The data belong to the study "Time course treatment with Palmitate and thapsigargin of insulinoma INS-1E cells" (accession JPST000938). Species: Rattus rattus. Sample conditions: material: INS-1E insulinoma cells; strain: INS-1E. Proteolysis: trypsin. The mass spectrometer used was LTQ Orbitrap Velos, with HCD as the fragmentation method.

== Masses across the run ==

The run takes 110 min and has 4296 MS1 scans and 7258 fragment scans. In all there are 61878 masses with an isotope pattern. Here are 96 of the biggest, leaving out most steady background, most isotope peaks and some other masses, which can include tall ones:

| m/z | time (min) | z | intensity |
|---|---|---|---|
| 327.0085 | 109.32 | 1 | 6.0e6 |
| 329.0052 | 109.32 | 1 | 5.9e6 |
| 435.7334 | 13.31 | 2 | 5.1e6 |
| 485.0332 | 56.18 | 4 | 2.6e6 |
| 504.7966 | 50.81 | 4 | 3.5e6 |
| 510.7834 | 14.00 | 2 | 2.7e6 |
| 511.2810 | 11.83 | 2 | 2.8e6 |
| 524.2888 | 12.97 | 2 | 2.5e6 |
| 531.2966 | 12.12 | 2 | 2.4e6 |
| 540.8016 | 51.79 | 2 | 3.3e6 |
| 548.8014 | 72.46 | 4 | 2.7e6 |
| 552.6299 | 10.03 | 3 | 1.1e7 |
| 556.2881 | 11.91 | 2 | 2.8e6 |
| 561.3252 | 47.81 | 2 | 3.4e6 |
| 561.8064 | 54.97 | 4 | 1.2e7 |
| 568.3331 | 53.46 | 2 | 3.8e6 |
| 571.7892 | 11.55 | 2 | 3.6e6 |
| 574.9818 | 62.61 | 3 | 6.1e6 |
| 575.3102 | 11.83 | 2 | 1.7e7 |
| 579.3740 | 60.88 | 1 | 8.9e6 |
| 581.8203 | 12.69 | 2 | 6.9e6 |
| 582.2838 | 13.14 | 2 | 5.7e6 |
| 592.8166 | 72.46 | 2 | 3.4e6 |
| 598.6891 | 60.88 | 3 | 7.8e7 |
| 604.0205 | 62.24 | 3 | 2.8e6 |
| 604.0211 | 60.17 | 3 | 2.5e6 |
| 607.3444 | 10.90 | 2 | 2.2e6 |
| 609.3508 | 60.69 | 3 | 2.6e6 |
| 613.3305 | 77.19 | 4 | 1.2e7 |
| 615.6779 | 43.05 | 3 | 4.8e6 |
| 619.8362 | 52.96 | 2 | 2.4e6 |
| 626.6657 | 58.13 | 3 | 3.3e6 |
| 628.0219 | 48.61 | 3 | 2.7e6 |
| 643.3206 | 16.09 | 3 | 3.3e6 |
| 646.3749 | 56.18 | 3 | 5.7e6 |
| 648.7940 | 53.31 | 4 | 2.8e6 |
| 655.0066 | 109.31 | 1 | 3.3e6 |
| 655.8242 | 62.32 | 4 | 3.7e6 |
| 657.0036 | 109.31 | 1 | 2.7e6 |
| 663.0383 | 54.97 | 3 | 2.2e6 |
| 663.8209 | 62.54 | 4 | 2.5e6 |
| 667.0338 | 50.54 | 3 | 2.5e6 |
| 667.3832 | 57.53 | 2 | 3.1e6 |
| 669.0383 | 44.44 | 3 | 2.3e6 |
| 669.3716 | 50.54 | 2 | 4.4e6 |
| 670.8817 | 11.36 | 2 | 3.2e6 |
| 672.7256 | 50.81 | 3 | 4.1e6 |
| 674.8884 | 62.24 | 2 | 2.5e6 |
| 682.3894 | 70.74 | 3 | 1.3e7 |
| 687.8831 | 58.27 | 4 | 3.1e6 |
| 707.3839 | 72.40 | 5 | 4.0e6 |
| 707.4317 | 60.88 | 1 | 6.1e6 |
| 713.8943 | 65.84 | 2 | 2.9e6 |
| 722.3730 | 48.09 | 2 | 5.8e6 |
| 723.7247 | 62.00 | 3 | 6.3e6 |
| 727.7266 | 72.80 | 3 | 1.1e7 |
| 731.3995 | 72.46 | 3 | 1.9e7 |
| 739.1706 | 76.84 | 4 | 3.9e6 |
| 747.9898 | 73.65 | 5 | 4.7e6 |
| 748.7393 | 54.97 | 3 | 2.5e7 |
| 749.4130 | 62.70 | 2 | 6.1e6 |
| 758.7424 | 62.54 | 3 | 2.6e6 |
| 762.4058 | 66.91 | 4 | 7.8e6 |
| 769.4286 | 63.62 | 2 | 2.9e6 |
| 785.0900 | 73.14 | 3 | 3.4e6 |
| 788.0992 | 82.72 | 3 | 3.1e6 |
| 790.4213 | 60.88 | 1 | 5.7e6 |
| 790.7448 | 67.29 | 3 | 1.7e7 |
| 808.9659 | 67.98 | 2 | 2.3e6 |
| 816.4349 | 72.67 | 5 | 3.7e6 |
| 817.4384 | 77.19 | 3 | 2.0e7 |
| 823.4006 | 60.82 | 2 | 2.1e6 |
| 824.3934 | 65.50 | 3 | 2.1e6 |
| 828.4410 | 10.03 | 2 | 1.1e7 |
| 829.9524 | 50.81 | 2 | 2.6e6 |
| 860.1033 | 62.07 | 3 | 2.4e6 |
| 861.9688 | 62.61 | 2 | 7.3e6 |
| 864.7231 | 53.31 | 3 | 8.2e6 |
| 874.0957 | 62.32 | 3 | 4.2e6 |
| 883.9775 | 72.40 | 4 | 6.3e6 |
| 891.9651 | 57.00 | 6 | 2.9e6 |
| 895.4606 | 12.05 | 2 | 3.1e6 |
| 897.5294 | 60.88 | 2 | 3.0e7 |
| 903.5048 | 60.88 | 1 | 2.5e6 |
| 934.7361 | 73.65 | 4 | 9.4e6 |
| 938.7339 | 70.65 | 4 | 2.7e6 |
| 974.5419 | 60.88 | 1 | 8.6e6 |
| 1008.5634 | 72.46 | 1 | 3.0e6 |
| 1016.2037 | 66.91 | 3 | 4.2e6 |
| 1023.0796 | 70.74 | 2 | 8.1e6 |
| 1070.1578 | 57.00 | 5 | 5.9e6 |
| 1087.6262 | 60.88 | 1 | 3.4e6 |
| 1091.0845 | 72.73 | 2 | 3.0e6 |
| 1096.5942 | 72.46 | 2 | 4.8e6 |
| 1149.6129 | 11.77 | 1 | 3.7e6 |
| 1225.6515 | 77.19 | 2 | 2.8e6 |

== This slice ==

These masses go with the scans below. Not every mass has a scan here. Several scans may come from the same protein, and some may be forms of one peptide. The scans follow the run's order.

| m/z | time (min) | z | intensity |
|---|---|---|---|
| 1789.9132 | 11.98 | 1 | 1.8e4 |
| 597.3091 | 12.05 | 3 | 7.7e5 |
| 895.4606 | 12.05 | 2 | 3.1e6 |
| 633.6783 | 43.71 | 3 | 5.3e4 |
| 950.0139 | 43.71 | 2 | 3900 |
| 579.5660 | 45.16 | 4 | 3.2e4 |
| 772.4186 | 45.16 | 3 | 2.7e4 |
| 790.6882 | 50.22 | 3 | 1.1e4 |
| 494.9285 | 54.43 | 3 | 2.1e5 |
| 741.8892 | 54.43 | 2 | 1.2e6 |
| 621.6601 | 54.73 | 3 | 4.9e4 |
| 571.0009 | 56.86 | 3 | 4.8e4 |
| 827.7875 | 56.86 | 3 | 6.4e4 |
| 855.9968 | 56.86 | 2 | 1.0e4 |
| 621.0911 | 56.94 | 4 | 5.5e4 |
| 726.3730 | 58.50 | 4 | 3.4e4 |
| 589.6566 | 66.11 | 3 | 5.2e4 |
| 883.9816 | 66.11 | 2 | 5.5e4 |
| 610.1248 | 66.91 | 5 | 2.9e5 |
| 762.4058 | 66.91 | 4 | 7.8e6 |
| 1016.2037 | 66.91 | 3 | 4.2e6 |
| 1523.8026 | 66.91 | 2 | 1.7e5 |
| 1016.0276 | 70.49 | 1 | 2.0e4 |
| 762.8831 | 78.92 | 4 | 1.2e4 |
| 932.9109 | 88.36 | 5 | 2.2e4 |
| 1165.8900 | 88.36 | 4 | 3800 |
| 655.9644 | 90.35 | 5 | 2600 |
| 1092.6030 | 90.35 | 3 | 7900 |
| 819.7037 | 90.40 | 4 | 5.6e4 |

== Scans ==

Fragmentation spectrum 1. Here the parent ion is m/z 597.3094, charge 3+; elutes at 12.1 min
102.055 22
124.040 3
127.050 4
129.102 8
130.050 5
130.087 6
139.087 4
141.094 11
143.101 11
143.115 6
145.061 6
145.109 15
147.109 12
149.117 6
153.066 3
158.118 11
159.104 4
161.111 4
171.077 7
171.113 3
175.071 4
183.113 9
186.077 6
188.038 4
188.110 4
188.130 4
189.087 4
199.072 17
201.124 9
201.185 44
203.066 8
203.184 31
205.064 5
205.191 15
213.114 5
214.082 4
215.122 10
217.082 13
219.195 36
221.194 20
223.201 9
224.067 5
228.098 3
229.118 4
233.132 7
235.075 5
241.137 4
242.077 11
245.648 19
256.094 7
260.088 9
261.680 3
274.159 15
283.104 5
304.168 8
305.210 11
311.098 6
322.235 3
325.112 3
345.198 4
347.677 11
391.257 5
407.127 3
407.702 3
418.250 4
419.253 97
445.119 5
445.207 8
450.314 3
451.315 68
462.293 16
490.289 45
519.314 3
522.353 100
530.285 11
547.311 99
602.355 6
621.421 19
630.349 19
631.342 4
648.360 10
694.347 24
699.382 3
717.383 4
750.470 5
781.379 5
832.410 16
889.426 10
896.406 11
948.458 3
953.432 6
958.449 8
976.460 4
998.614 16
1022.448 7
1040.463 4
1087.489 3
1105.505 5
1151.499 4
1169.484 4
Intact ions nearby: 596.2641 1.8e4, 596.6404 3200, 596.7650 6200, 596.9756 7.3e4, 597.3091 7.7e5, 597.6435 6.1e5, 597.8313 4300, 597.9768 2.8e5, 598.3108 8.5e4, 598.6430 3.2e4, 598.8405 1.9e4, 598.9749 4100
Peptide matches:
  (itraq8)-NAGM(ox)SDGSEVAK(itraq8) 0.99
Fragment matches:
- 522.353: y2
- 547.311: b3
- 419.253: b1
- 451.315: y1
- 490.289: b2
- 694.347: b4
- 102.055: immonium E
- 621.421: y3
- 630.349: b4-64
- 199.072: internal SE-18
- 832.410: b6-64
- 462.293: a2
- 217.082: internal SE
- 305.210: intact tag
- 530.285: b3-17
- 896.406: b6
- 242.077: internal SDG-18
- 889.426: b7-64
- 201.124: internal EV-28
- 260.088: internal SDG
- 203.066: internal SD
- 1022.448: b8-18
- 145.061: internal GS
- 953.432: b7
- 143.115: internal VA-28
- 391.257: a1
- 781.379: b5
- 205.064: internal GM(ox)
- 235.075: internal M(ox)S
- 750.470: y4
- 1105.505: b9-64
- 976.460: b8-64
- 127.050: internal GS-18
- 189.087: internal SE-28
- 229.118: internal EV
- 631.342: b4-64 13C
- 717.383: b5-64
- 1040.463: b8
- 175.071: internal SD-28
- 1151.499: b9-18
- 407.127: internal GM(ox)SD
- 171.113: internal VA
- 261.680: y2(2+)
- 519.314: a3

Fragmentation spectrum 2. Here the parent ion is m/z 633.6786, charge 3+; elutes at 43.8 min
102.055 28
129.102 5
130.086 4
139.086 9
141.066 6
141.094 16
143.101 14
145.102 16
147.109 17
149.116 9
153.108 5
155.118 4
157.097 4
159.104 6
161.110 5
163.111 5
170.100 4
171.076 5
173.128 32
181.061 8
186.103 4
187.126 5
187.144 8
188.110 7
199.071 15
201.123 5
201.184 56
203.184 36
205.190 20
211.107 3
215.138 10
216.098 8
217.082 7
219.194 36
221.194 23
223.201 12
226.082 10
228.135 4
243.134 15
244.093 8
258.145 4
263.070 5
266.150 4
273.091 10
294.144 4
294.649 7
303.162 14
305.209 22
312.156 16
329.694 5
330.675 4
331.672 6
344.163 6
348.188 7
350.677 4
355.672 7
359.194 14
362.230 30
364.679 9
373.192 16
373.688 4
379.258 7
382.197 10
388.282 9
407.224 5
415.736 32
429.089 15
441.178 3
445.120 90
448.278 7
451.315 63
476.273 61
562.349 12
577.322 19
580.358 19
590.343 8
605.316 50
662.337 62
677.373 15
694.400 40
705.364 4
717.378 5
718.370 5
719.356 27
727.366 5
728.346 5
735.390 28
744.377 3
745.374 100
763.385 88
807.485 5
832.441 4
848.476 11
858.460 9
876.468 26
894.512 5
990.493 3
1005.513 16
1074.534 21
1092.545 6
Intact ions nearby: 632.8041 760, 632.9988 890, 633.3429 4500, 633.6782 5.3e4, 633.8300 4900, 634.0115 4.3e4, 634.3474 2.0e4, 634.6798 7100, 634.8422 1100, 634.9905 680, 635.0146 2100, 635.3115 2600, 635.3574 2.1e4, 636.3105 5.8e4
Peptide matches:
  (itraq8)-GNEGTLESINEK(itraq8) 0.99
Fragment matches:
- 745.374: b5-18
- 763.385: b5
- 451.315: y1
- 662.337: b4
- 476.273: b2
- 605.316: b3
- 694.400: y3
- 173.128: internal SI-28
- 362.230: b1
- 102.055: immonium E
- 735.390: a5
- 876.468: b6
- 305.209: intact tag
- 1074.534: b8-18
- 580.358: y2
- 577.322: a3
- 1005.513: b7
- 199.071: internal ES-18
- 677.373: y3-17
- 243.134: internal LE
- 562.349: y2-18
- 848.476: a6
- 226.082: internal NE-18
- 215.138: internal TL
- 858.460: b6-18
- 244.093: internal NE
- 187.144: internal TL-28
- 216.098: internal NE-28
- 217.082: internal ES
- 448.278: a2
- 1092.545: b8
- 894.512: y5
- 807.485: y4
- 201.123: internal SI
- 228.135: internal IN

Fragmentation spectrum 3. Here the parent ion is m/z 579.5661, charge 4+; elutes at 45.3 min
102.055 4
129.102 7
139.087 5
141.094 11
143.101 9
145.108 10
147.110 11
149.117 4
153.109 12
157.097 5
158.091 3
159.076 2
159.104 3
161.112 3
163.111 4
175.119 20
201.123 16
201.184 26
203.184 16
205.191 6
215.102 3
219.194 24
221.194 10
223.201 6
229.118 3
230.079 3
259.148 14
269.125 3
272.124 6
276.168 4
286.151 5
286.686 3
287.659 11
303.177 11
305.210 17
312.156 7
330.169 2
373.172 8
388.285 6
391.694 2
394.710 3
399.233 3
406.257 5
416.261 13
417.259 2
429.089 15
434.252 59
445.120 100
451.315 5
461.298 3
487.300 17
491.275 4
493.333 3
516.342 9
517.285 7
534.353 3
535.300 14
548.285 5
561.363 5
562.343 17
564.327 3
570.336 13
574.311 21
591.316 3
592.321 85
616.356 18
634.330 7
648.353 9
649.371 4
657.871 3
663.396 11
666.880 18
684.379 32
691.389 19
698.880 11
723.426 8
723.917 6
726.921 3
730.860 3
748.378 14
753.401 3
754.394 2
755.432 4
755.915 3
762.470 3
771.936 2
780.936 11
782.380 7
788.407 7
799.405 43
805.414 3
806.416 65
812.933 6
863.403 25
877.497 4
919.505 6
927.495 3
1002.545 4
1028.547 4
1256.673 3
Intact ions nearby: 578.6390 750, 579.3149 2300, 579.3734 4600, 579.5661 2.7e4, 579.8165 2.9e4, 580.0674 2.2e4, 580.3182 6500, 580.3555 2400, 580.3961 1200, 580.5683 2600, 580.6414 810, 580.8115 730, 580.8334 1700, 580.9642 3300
Peptide matches:
  (itraq8)-ETGVDLTK(itraq8)DNM(ox)ALQR 0.99
Fragment matches:
- 592.321: b3
- 806.416: b5
- 434.252: b1
- 799.405: y7-64
- 684.379: y6-64
- 863.403: y7
- 574.311: b3-18
- 175.119: y1
- 691.389: b4
- 616.356: y8-64(2+)
- 666.880: y9-64(2+)
- 487.300: y4
- 305.210: intact tag
- 535.300: b2
- 748.378: y6
- 416.261: y3
- 570.336: y5-64
- 780.936: y11-64(2+)
- 698.880: y9(2+)
- 663.396: a4
- 303.177: y2
- 648.353: y8(2+)
- 373.172: internal TGVD
- 723.426: y10-64(2+)
- 312.156: internal DLT-18
- 517.285: b2-18
- 634.330: y5
- 788.407: b5-18
- 919.505: b6
- 723.917: y10-64(2+) 13C
- 812.933: y11(2+)
- 272.124: internal GVD
- 286.151: y2-17
- 406.257: a1
- 102.055: immonium E
- 755.432: y10(2+)
- 649.371: internal TK(itraq8)D
- 1002.545: b7-18
- 399.233: y3-17
- 564.327: a3
- 726.921: b8(2+)
- 158.091: y1-17
- 762.470: internal DLTK(itraq8)
- 417.259: y3 13C
- 330.169: internal DLT

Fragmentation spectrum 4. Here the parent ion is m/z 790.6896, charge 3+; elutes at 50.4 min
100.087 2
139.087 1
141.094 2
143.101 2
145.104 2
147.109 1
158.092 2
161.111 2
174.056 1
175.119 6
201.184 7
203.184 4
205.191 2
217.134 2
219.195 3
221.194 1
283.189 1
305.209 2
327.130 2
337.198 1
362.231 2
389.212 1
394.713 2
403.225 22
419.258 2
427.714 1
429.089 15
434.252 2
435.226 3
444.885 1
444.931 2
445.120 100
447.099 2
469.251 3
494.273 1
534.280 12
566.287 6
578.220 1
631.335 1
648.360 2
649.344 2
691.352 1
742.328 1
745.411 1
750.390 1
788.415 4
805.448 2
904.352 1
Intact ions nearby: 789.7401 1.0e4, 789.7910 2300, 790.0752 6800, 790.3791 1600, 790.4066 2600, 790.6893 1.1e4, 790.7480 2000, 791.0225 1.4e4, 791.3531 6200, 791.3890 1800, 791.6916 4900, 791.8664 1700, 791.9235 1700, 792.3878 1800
Peptide matches: unassigned

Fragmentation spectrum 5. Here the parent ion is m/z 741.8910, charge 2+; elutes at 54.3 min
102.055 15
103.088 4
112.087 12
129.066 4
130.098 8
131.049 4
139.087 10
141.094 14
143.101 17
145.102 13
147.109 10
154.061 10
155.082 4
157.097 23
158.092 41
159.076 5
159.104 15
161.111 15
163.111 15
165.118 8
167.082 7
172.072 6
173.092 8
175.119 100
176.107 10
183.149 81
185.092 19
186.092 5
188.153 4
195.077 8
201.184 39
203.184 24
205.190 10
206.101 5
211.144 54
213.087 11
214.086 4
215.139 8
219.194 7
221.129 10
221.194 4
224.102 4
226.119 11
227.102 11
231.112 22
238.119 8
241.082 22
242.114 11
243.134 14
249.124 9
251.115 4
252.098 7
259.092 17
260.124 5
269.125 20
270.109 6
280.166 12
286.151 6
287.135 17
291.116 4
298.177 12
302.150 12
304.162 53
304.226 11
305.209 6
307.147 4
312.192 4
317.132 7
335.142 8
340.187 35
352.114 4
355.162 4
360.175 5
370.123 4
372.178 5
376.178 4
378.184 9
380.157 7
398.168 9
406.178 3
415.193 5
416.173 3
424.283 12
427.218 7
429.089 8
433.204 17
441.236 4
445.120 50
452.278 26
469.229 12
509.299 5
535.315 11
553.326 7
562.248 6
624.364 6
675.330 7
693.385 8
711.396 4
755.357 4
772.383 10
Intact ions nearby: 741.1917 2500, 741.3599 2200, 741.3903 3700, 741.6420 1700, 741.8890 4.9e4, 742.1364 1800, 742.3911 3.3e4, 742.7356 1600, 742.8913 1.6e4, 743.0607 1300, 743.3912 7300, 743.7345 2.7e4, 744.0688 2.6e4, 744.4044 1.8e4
Peptide matches:
  (itraq8)-FTASPLEEER 0.99
Fragment matches:
- 175.119: y1
- 304.162: y2
- 158.092: y1-17
- 340.187: internal PLE
- 452.278: b1
- 433.204: y3
- 287.135: y2-17
- 102.055: immonium E
- 424.283: a1
- 280.166: internal SPL-18
- 112.087: immonium R-17
- 298.177: internal SPL
- 469.229: internal PLEE
- 535.315: b2-18
- 242.114: internal TAS-18
- 772.383: y6
- 378.184: y6-17(2+)
- 693.385: b4-18
- 553.326: b2
- 675.330: y5
- 427.218: internal SPLE
- 562.248: y4
- 286.151: y2-18
- 305.209: intact tag
- 624.364: b3
- 260.124: internal TAS
- 372.178: internal LEE
- 415.193: y3-18
- 711.396: b4
- 755.357: y6-17
- 416.173: y3-17

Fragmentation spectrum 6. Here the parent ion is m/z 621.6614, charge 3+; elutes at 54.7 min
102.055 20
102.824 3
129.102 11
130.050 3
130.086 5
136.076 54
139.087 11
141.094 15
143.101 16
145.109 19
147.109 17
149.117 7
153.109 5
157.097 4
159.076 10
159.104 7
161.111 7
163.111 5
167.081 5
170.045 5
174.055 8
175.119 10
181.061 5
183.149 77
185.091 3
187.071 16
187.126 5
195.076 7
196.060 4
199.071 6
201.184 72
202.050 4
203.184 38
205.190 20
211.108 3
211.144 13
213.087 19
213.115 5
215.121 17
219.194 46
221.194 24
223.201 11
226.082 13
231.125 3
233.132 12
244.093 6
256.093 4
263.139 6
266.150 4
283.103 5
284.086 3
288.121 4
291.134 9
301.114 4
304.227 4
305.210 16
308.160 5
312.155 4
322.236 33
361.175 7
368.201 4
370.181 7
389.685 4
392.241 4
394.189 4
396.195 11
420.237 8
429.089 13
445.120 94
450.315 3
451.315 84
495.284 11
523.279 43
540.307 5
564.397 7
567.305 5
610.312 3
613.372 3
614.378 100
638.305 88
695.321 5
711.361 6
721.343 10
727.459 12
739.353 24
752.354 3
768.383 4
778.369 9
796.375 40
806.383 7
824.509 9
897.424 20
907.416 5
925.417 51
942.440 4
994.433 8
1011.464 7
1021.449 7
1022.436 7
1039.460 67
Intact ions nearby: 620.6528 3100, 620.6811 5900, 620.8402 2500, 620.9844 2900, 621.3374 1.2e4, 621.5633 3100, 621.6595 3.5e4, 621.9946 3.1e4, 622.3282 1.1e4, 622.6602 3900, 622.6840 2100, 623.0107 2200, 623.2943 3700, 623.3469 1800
Peptide matches:
  (itraq8)-W(diox)DTGENPIYK(itraq8) 0.90
Fragment matches:
- 614.378: y2
- 638.305: b2
- 451.315: y1
- 1039.460: b6
- 136.076: immonium Y
- 925.417: b5
- 523.279: b1
- 796.375: b4
- 739.353: b3
- 897.424: a5
- 102.055: immonium E
- 305.210: intact tag
- 727.459: y3
- 495.284: a1
- 721.343: b3-18
- 824.509: y4
- 778.369: b4-18
- 1022.436: b6-17
- 1011.464: a6
- 1021.449: b6-18
- 711.361: a3
- 283.103: internal GEN-18
- 301.114: internal GEN
- 768.383: a4
- 288.121: internal TGE
- 610.312: a2

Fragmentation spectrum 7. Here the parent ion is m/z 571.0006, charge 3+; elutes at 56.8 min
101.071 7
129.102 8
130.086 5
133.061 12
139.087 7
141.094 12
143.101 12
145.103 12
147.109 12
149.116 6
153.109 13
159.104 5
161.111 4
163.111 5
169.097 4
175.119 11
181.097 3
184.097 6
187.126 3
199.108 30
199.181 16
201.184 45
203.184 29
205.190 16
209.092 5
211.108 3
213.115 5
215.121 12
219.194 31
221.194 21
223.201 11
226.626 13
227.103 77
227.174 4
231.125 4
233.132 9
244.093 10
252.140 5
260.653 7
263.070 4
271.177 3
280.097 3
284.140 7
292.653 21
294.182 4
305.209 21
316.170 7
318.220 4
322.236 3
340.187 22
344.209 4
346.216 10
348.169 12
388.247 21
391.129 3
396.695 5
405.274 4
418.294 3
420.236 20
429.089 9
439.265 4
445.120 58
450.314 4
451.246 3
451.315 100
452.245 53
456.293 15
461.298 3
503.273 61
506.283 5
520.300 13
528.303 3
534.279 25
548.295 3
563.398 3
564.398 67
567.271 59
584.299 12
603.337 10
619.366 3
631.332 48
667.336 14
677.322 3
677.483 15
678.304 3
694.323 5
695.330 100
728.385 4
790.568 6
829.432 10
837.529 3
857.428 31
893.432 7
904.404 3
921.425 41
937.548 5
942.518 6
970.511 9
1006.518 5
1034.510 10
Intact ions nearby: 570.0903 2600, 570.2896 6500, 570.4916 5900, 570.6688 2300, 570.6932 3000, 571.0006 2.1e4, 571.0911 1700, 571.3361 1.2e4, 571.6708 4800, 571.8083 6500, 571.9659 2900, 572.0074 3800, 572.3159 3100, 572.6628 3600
Peptide matches:
  (itraq8)-M(ox)DQPELILK(itraq8) 0.99
Fragment matches:
- 695.330: b3
- 451.315: y1
- 564.398: y2
- 503.273: b2-64
- 567.271: b2
- 452.245: b1
- 631.332: b3-64
- 921.425: b5
- 857.428: b5-64
- 340.187: internal PEL
- 305.209: intact tag
- 677.483: y3
- 667.336: a3
- 1034.510: b6
- 970.511: b6-64
- 101.071: immonium Q
- 893.432: a5
- 790.568: y4
- 1006.518: a6
- 728.385: b4-64
- 677.322: b3-18
- 904.404: b5-17
- 678.304: b3-17

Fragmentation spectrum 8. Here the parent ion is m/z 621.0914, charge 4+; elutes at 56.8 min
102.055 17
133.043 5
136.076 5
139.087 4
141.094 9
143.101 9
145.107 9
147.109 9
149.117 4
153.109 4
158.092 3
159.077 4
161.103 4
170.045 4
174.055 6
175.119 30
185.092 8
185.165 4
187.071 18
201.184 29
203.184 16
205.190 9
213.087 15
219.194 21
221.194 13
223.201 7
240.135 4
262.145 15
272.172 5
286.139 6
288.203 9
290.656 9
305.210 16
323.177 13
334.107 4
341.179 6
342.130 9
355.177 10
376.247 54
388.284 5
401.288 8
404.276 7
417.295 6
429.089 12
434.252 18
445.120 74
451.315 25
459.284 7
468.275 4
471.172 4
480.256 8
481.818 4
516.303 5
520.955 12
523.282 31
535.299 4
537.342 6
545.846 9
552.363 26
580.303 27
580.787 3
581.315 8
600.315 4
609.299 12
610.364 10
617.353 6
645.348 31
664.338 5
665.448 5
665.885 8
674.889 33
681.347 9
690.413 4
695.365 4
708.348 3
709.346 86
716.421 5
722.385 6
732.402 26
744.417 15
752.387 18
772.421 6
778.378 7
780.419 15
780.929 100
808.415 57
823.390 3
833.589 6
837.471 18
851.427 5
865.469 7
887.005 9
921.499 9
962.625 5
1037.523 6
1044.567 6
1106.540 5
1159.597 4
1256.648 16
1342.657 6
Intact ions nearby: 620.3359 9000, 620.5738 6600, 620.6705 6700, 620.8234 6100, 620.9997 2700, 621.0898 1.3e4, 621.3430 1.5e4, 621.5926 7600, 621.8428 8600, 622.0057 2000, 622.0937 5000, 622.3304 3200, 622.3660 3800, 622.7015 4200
Peptide matches:
  (itraq8)-AM(ox)GEVLPDEEQEK(itraq8)LLR 0.99
Fragment matches:
- 780.929: y10(2+)
- 709.346: b4
- 808.415: b5
- 376.247: b1
- 674.889: y8(2+)
- 645.348: b4-64
- 523.282: b2
- 175.119: y1
- 580.303: b3
- 732.402: y9(2+)
- 837.471: y11(2+)
- 187.071: internal GE
- 102.055: immonium E
- 305.210: intact tag
- 744.417: b5-64
- 780.419: a5
- 213.087: internal PD
- 520.955: y10(3+)
- 610.364: y7(2+)
- 887.005: y12(2+)
- 545.846: y6(2+)
- 681.347: a4
- 921.499: b6
- 288.203: y2
- 342.130: internal PDE
- 581.315: b3 13C
- 401.288: y3
- 665.885: y8-18(2+)
- 185.092: internal PD-28
- 459.284: b2-64
- 833.589: y4
- 417.295: y4(2+)
- 772.421: y10-17(2+)
- 286.139: internal GEV
- 516.303: b3-64
- 962.625: y5
- 471.172: internal PDEE
- 334.107: internal M(ox)GE
- 481.818: y5(2+)
- 690.413: internal QEK(itraq8)
- 159.077: internal GE-28
- 158.092: y1-17

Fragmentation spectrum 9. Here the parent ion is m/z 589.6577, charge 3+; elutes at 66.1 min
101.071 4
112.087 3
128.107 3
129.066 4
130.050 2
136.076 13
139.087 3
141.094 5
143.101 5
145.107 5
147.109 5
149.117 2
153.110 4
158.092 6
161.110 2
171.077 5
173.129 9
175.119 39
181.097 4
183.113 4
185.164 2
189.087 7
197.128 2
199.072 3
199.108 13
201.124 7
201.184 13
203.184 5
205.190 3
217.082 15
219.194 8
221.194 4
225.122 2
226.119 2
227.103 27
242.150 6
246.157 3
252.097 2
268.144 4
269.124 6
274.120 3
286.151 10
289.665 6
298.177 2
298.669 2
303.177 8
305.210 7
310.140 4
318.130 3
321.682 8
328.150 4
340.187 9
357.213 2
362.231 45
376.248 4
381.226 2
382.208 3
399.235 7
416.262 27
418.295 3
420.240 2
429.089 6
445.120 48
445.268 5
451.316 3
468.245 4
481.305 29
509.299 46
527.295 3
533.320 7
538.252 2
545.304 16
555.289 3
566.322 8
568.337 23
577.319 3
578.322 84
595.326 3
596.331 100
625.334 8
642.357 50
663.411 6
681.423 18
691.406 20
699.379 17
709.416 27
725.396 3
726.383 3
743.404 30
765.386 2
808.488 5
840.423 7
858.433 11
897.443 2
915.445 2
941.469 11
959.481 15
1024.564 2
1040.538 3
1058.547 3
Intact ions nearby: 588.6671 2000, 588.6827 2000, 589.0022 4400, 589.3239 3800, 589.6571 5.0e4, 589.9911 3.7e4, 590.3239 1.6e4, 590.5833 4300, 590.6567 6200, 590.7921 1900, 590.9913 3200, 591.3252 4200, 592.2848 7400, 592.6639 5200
Peptide matches:
  (itraq8)-GFSIVTDTPELQR 0.99
Fragment matches:
- 596.331: b3
- 578.322: b3-18
- 642.357: y5
- 509.299: b2
- 362.231: b1
- 175.119: y1
- 743.404: y6
- 481.305: a2
- 227.103: internal PE
- 416.262: y3
- 709.416: b4
- 568.337: a3
- 691.406: b4-18
- 681.423: a4
- 545.304: y4
- 217.082: internal TD
- 959.481: y8
- 199.108: internal TP
- 941.469: y8-18
- 858.433: y7
- 286.151: y2-17
- 340.187: internal PEL
- 173.129: internal SI-28
- 321.682: y5(2+)
- 303.177: y2
- 625.334: y5-17
- 840.423: y7-18
- 305.210: intact tag
- 399.235: y3-17
- 189.087: internal TD-28
- 201.124: internal SI
- 242.150: internal LQ
- 158.092: y1-17
- 808.488: b5
- 310.140: internal TPE-18
- 328.150: internal TPE
- 468.245: internal PELQ
- 181.097: internal TP-18
- 101.071: immonium Q
- 183.113: internal SI-18
- 318.130: internal TDT
- 1058.547: y9
- 199.072: internal TD-18
- 726.383: y6-17
- 725.396: y6-18
- 577.319: y10-18(2+)
- 112.087: immonium R-17
- 1040.538: y9-18
- 527.295: y4-18
- 1024.564: b7

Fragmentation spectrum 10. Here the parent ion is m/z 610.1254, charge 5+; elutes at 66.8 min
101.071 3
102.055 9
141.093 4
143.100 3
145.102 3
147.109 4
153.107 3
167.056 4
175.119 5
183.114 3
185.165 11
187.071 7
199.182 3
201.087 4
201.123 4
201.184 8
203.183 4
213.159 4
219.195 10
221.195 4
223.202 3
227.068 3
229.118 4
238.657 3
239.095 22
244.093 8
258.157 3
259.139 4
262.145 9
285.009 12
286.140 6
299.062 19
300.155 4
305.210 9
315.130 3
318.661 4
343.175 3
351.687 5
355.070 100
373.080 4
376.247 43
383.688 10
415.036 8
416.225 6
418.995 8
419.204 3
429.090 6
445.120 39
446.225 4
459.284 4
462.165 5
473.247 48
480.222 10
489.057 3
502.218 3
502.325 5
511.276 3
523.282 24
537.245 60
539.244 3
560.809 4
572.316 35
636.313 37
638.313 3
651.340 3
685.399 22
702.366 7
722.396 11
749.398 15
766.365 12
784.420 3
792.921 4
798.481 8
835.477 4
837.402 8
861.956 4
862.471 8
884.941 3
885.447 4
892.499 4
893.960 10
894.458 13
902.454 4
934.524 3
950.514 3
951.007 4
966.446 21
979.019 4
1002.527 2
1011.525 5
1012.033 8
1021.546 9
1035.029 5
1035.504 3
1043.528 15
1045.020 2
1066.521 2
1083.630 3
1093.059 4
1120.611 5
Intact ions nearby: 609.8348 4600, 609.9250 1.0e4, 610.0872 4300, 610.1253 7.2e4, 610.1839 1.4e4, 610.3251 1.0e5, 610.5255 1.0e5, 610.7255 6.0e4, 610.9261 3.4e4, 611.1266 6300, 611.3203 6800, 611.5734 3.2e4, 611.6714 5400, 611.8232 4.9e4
Peptide matches:
  (itraq8)-AM(ox)QDAEVSK(itraq8)SDIGEVILVGGM(ox)TR 0.99
Fragment matches:
- 537.245: y5
- 473.247: y5-64
- 376.247: b1
- 636.313: y6
- 572.316: y6-64
- 523.282: b2
- 685.399: y7-64
- 966.446: b6
- 1043.528: b14(2+)
- 749.398: y7
- 894.458: b11(2+) 13C
- 766.365: b4
- 722.396: internal SK(itraq8)SD
- 480.222: y4
- 893.960: b11(2+)
- 305.210: intact tag
- 102.055: immonium E
- 837.402: b5
- 862.471: y8
- 798.481: y8-64
- 702.366: b4-64
- 416.225: y4-64
- 286.140: internal DIG
- 175.119: y1
- 1035.029: b14-17(2+)
- 462.165: internal M(ox)QDA
- 792.921: b9(2+)
- 459.284: b2-64
- 1093.059: b15(2+)
- 951.007: b12(2+) 13C
- 885.447: b11-17(2+)
- 300.155: internal AEV
- 902.454: b6-64
- 259.139: y2-17
- 979.019: b13(2+)
- 318.661: y6(2+)
- 651.340: b3
- 101.071: immonium Q
- 784.420: b9-17(2+)
- 950.514: b12(2+)
- 258.157: y2-18
- 884.941: b11-18(2+)
- 315.130: internal QDA

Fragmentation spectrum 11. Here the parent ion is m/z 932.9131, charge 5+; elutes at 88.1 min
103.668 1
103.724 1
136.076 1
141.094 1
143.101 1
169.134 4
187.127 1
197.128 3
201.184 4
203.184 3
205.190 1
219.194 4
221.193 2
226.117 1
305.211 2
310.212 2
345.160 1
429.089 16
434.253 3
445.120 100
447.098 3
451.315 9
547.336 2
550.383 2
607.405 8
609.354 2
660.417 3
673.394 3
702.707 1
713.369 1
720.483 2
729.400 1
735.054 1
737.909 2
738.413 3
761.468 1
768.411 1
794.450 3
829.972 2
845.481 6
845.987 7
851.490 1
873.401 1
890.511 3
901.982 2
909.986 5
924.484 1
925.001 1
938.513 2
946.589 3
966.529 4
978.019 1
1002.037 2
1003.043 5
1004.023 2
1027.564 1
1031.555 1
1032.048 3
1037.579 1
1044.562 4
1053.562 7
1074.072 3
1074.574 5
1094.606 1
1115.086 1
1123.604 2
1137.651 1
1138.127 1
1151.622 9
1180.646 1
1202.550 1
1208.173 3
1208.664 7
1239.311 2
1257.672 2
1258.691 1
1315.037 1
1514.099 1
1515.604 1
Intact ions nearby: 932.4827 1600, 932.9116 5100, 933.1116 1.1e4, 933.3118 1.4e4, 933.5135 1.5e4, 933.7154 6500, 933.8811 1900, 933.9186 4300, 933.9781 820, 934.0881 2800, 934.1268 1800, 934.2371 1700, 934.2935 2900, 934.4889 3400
Peptide matches:
  (itraq8)-ELLTEFGYK(itraq8)GEETPVIVGSALC(cam)ALEQRDPELGVK(itraq8) 0.99
Fragment matches:
- 1151.622: b15(2+)
- 451.315: y1
- 607.405: y3
- 1053.562: b13(2+)
- 845.987: b9(2+) 13C
- 1208.664: y28(3+)
- 845.481: b9(2+)
- 1003.043: b12(2+)
- 1074.574: y17(2+) 13C
- 909.986: y13(2+)
- 966.529: y14(2+)
- 434.253: b1
- 946.589: y6
- 660.417: b3
- 1074.072: y17(2+)
- 673.394: y9(2+)
- 890.511: b5
- 794.450: y11(2+)
- 1208.173: b16(2+)
- 738.413: y10(2+) 13C
- 737.909: y10(2+)
- 829.972: y12(2+)
- 938.513: b11(2+)
- 720.483: y4
- 547.336: b2
- 550.383: y2
- 1123.604: y18(2+)
- 1002.037: y15(2+)
- 310.212: internal PVI
- 1257.672: b8
- 609.354: y8(2+)
- 305.211: intact tag
- 345.160: internal ALC(cam)
- 729.400: y10-17(2+)
- 1258.691: b8 13C
- 1037.579: b6
- 136.076: immonium Y
- 1094.606: b7
- 1115.086: y18-17(2+)
- 761.468: b4

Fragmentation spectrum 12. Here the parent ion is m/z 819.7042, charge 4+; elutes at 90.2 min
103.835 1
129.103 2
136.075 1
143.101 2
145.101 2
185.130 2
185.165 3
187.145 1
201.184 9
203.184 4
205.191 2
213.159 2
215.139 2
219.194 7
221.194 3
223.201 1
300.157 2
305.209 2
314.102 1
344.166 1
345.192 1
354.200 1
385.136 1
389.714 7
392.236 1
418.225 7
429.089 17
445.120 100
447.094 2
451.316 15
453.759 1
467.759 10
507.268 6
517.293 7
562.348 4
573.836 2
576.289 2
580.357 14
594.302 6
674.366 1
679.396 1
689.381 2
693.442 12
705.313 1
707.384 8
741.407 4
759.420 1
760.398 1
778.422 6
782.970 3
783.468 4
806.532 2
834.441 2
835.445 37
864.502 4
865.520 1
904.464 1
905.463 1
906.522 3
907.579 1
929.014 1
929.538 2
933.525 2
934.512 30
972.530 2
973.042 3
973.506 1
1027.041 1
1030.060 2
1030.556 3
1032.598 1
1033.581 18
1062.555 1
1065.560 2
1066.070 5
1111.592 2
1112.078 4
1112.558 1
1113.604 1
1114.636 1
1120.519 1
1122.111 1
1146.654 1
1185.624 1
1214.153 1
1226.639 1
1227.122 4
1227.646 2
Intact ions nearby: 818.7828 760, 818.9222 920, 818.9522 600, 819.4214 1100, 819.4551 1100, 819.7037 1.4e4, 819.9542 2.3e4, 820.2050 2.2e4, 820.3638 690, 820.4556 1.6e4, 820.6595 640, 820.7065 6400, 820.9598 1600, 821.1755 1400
Peptide matches:
  (itraq8)-SDSLAGVVIADSEYPSRVAFTLLEK(itraq8) 0.99
Fragment matches:
- 835.445: b6
- 934.512: b7
- 1033.581: b8
- 451.316: y1
- 580.357: y2
- 693.442: y3
- 707.384: b4
- 778.422: b5
- 594.302: b3
- 507.268: b2
- 1066.070: y16(2+) 13C
- 864.502: y12(2+)
- 1227.122: b21-17(2+)
- 562.348: y2-18
- 1112.078: b19(2+) 13C
- 783.468: y11(2+) 13C
- 906.522: a7
- 782.970: y11(2+)
- 973.042: y14(2+) 13C
- 185.165: internal VI-28
- 1030.556: y15(2+) 13C
- 1065.560: y16(2+)
- 1111.592: b19(2+)
- 689.381: b4-18
- 213.159: internal VI
- 972.530: y14(2+)
- 576.289: b3-18
- 806.532: y4
- 300.157: internal IAD
- 1030.060: y15(2+)
- 215.139: internal TL
- 305.209: intact tag
- 185.130: internal LA
- 1226.639: b21-18(2+)
- 1146.654: b9
- 1122.111: y17(2+)
- 136.075: immonium Y
- 907.579: y5
- 679.396: a4
- 929.014: y13(2+)
- 187.145: internal TL-28
- 1113.604: y17-17(2+)

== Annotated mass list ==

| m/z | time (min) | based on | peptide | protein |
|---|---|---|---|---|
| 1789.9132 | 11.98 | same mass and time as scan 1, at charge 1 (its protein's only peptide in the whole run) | (itraq8)-NAGM(ox)SDGSEVAK(itraq8) | Hint2 (rests on one peptide) |
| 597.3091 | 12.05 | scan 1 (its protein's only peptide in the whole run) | (itraq8)-NAGM(ox)SDGSEVAK(itraq8) | Hint2 (rests on one peptide) |
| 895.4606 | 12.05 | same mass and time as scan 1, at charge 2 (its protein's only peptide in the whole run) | (itraq8)-NAGM(ox)SDGSEVAK(itraq8) | Hint2 (rests on one peptide) |
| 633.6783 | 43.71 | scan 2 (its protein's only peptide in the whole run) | (itraq8)-GNEGTLESINEK(itraq8) | Kin (rests on one peptide) |
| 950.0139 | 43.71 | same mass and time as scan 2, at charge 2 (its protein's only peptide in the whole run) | (itraq8)-GNEGTLESINEK(itraq8) | Kin (rests on one peptide) |
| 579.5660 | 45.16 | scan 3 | (itraq8)-ETGVDLTK(itraq8)DNM(ox)ALQR | Hspa9 |
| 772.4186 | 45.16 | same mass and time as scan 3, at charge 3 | (itraq8)-ETGVDLTK(itraq8)DNM(ox)ALQR | Hspa9 |
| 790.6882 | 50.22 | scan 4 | unknown | - |
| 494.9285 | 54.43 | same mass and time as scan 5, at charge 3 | (itraq8)-FTASPLEEER | Blvra |
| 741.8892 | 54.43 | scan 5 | (itraq8)-FTASPLEEER | Blvra |
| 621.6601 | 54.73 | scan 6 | (itraq8)-W(diox)DTGENPIYK(itraq8) | Itgb1 |
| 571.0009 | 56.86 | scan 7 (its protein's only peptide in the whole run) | (itraq8)-M(ox)DQPELILK(itraq8) | Tyw1 (rests on one peptide) |
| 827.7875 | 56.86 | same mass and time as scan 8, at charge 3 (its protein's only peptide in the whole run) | (itraq8)-AM(ox)GEVLPDEEQEK(itraq8)LLR | Las1l (rests on one peptide) |
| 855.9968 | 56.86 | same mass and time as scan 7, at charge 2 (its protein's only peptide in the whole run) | (itraq8)-M(ox)DQPELILK(itraq8) | Tyw1 (rests on one peptide) |
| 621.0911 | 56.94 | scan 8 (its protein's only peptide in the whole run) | (itraq8)-AM(ox)GEVLPDEEQEK(itraq8)LLR | Las1l (rests on one peptide) |
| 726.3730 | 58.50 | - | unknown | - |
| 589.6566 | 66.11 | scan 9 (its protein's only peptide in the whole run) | (itraq8)-GFSIVTDTPELQR | Nebl (rests on one peptide) |
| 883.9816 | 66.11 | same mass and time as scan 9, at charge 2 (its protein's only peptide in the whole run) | (itraq8)-GFSIVTDTPELQR | Nebl (rests on one peptide) |
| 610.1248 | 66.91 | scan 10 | (itraq8)-AM(ox)QDAEVSK(itraq8)SDIGEVILVGGM(ox)TR | Hspa9 |
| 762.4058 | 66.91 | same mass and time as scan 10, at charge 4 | (itraq8)-AM(ox)QDAEVSK(itraq8)SDIGEVILVGGM(ox)TR | Hspa9 |
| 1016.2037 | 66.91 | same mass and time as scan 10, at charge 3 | (itraq8)-AM(ox)QDAEVSK(itraq8)SDIGEVILVGGM(ox)TR | Hspa9 |
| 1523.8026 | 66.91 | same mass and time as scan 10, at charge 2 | (itraq8)-AM(ox)QDAEVSK(itraq8)SDIGEVILVGGM(ox)TR | Hspa9 |
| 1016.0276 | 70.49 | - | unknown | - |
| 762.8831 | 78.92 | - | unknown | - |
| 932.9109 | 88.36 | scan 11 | (itraq8)-ELLTEFGYK(itraq8)GEETPVIVGSALC(cam)ALEQRDPELGVK(itraq8) | Tufm |
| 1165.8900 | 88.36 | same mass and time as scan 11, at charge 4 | (itraq8)-ELLTEFGYK(itraq8)GEETPVIVGSALC(cam)ALEQRDPELGVK(itraq8) | Tufm |
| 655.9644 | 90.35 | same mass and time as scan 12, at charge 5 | (itraq8)-SDSLAGVVIADSEYPSRVAFTLLEK(itraq8) | Ykt6 |
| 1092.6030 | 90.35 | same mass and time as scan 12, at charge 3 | (itraq8)-SDSLAGVVIADSEYPSRVAFTLLEK(itraq8) | Ykt6 |
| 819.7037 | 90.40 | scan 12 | (itraq8)-SDSLAGVVIADSEYPSRVAFTLLEK(itraq8) | Ykt6 |

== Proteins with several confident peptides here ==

- Scans 3 and 10: 2 peptides of Stress-70 protein, mitochondrial (Hspa9, P48721, Rattus norvegicus). These scans cover residues 293-307 and 369-391 of its 679 residues.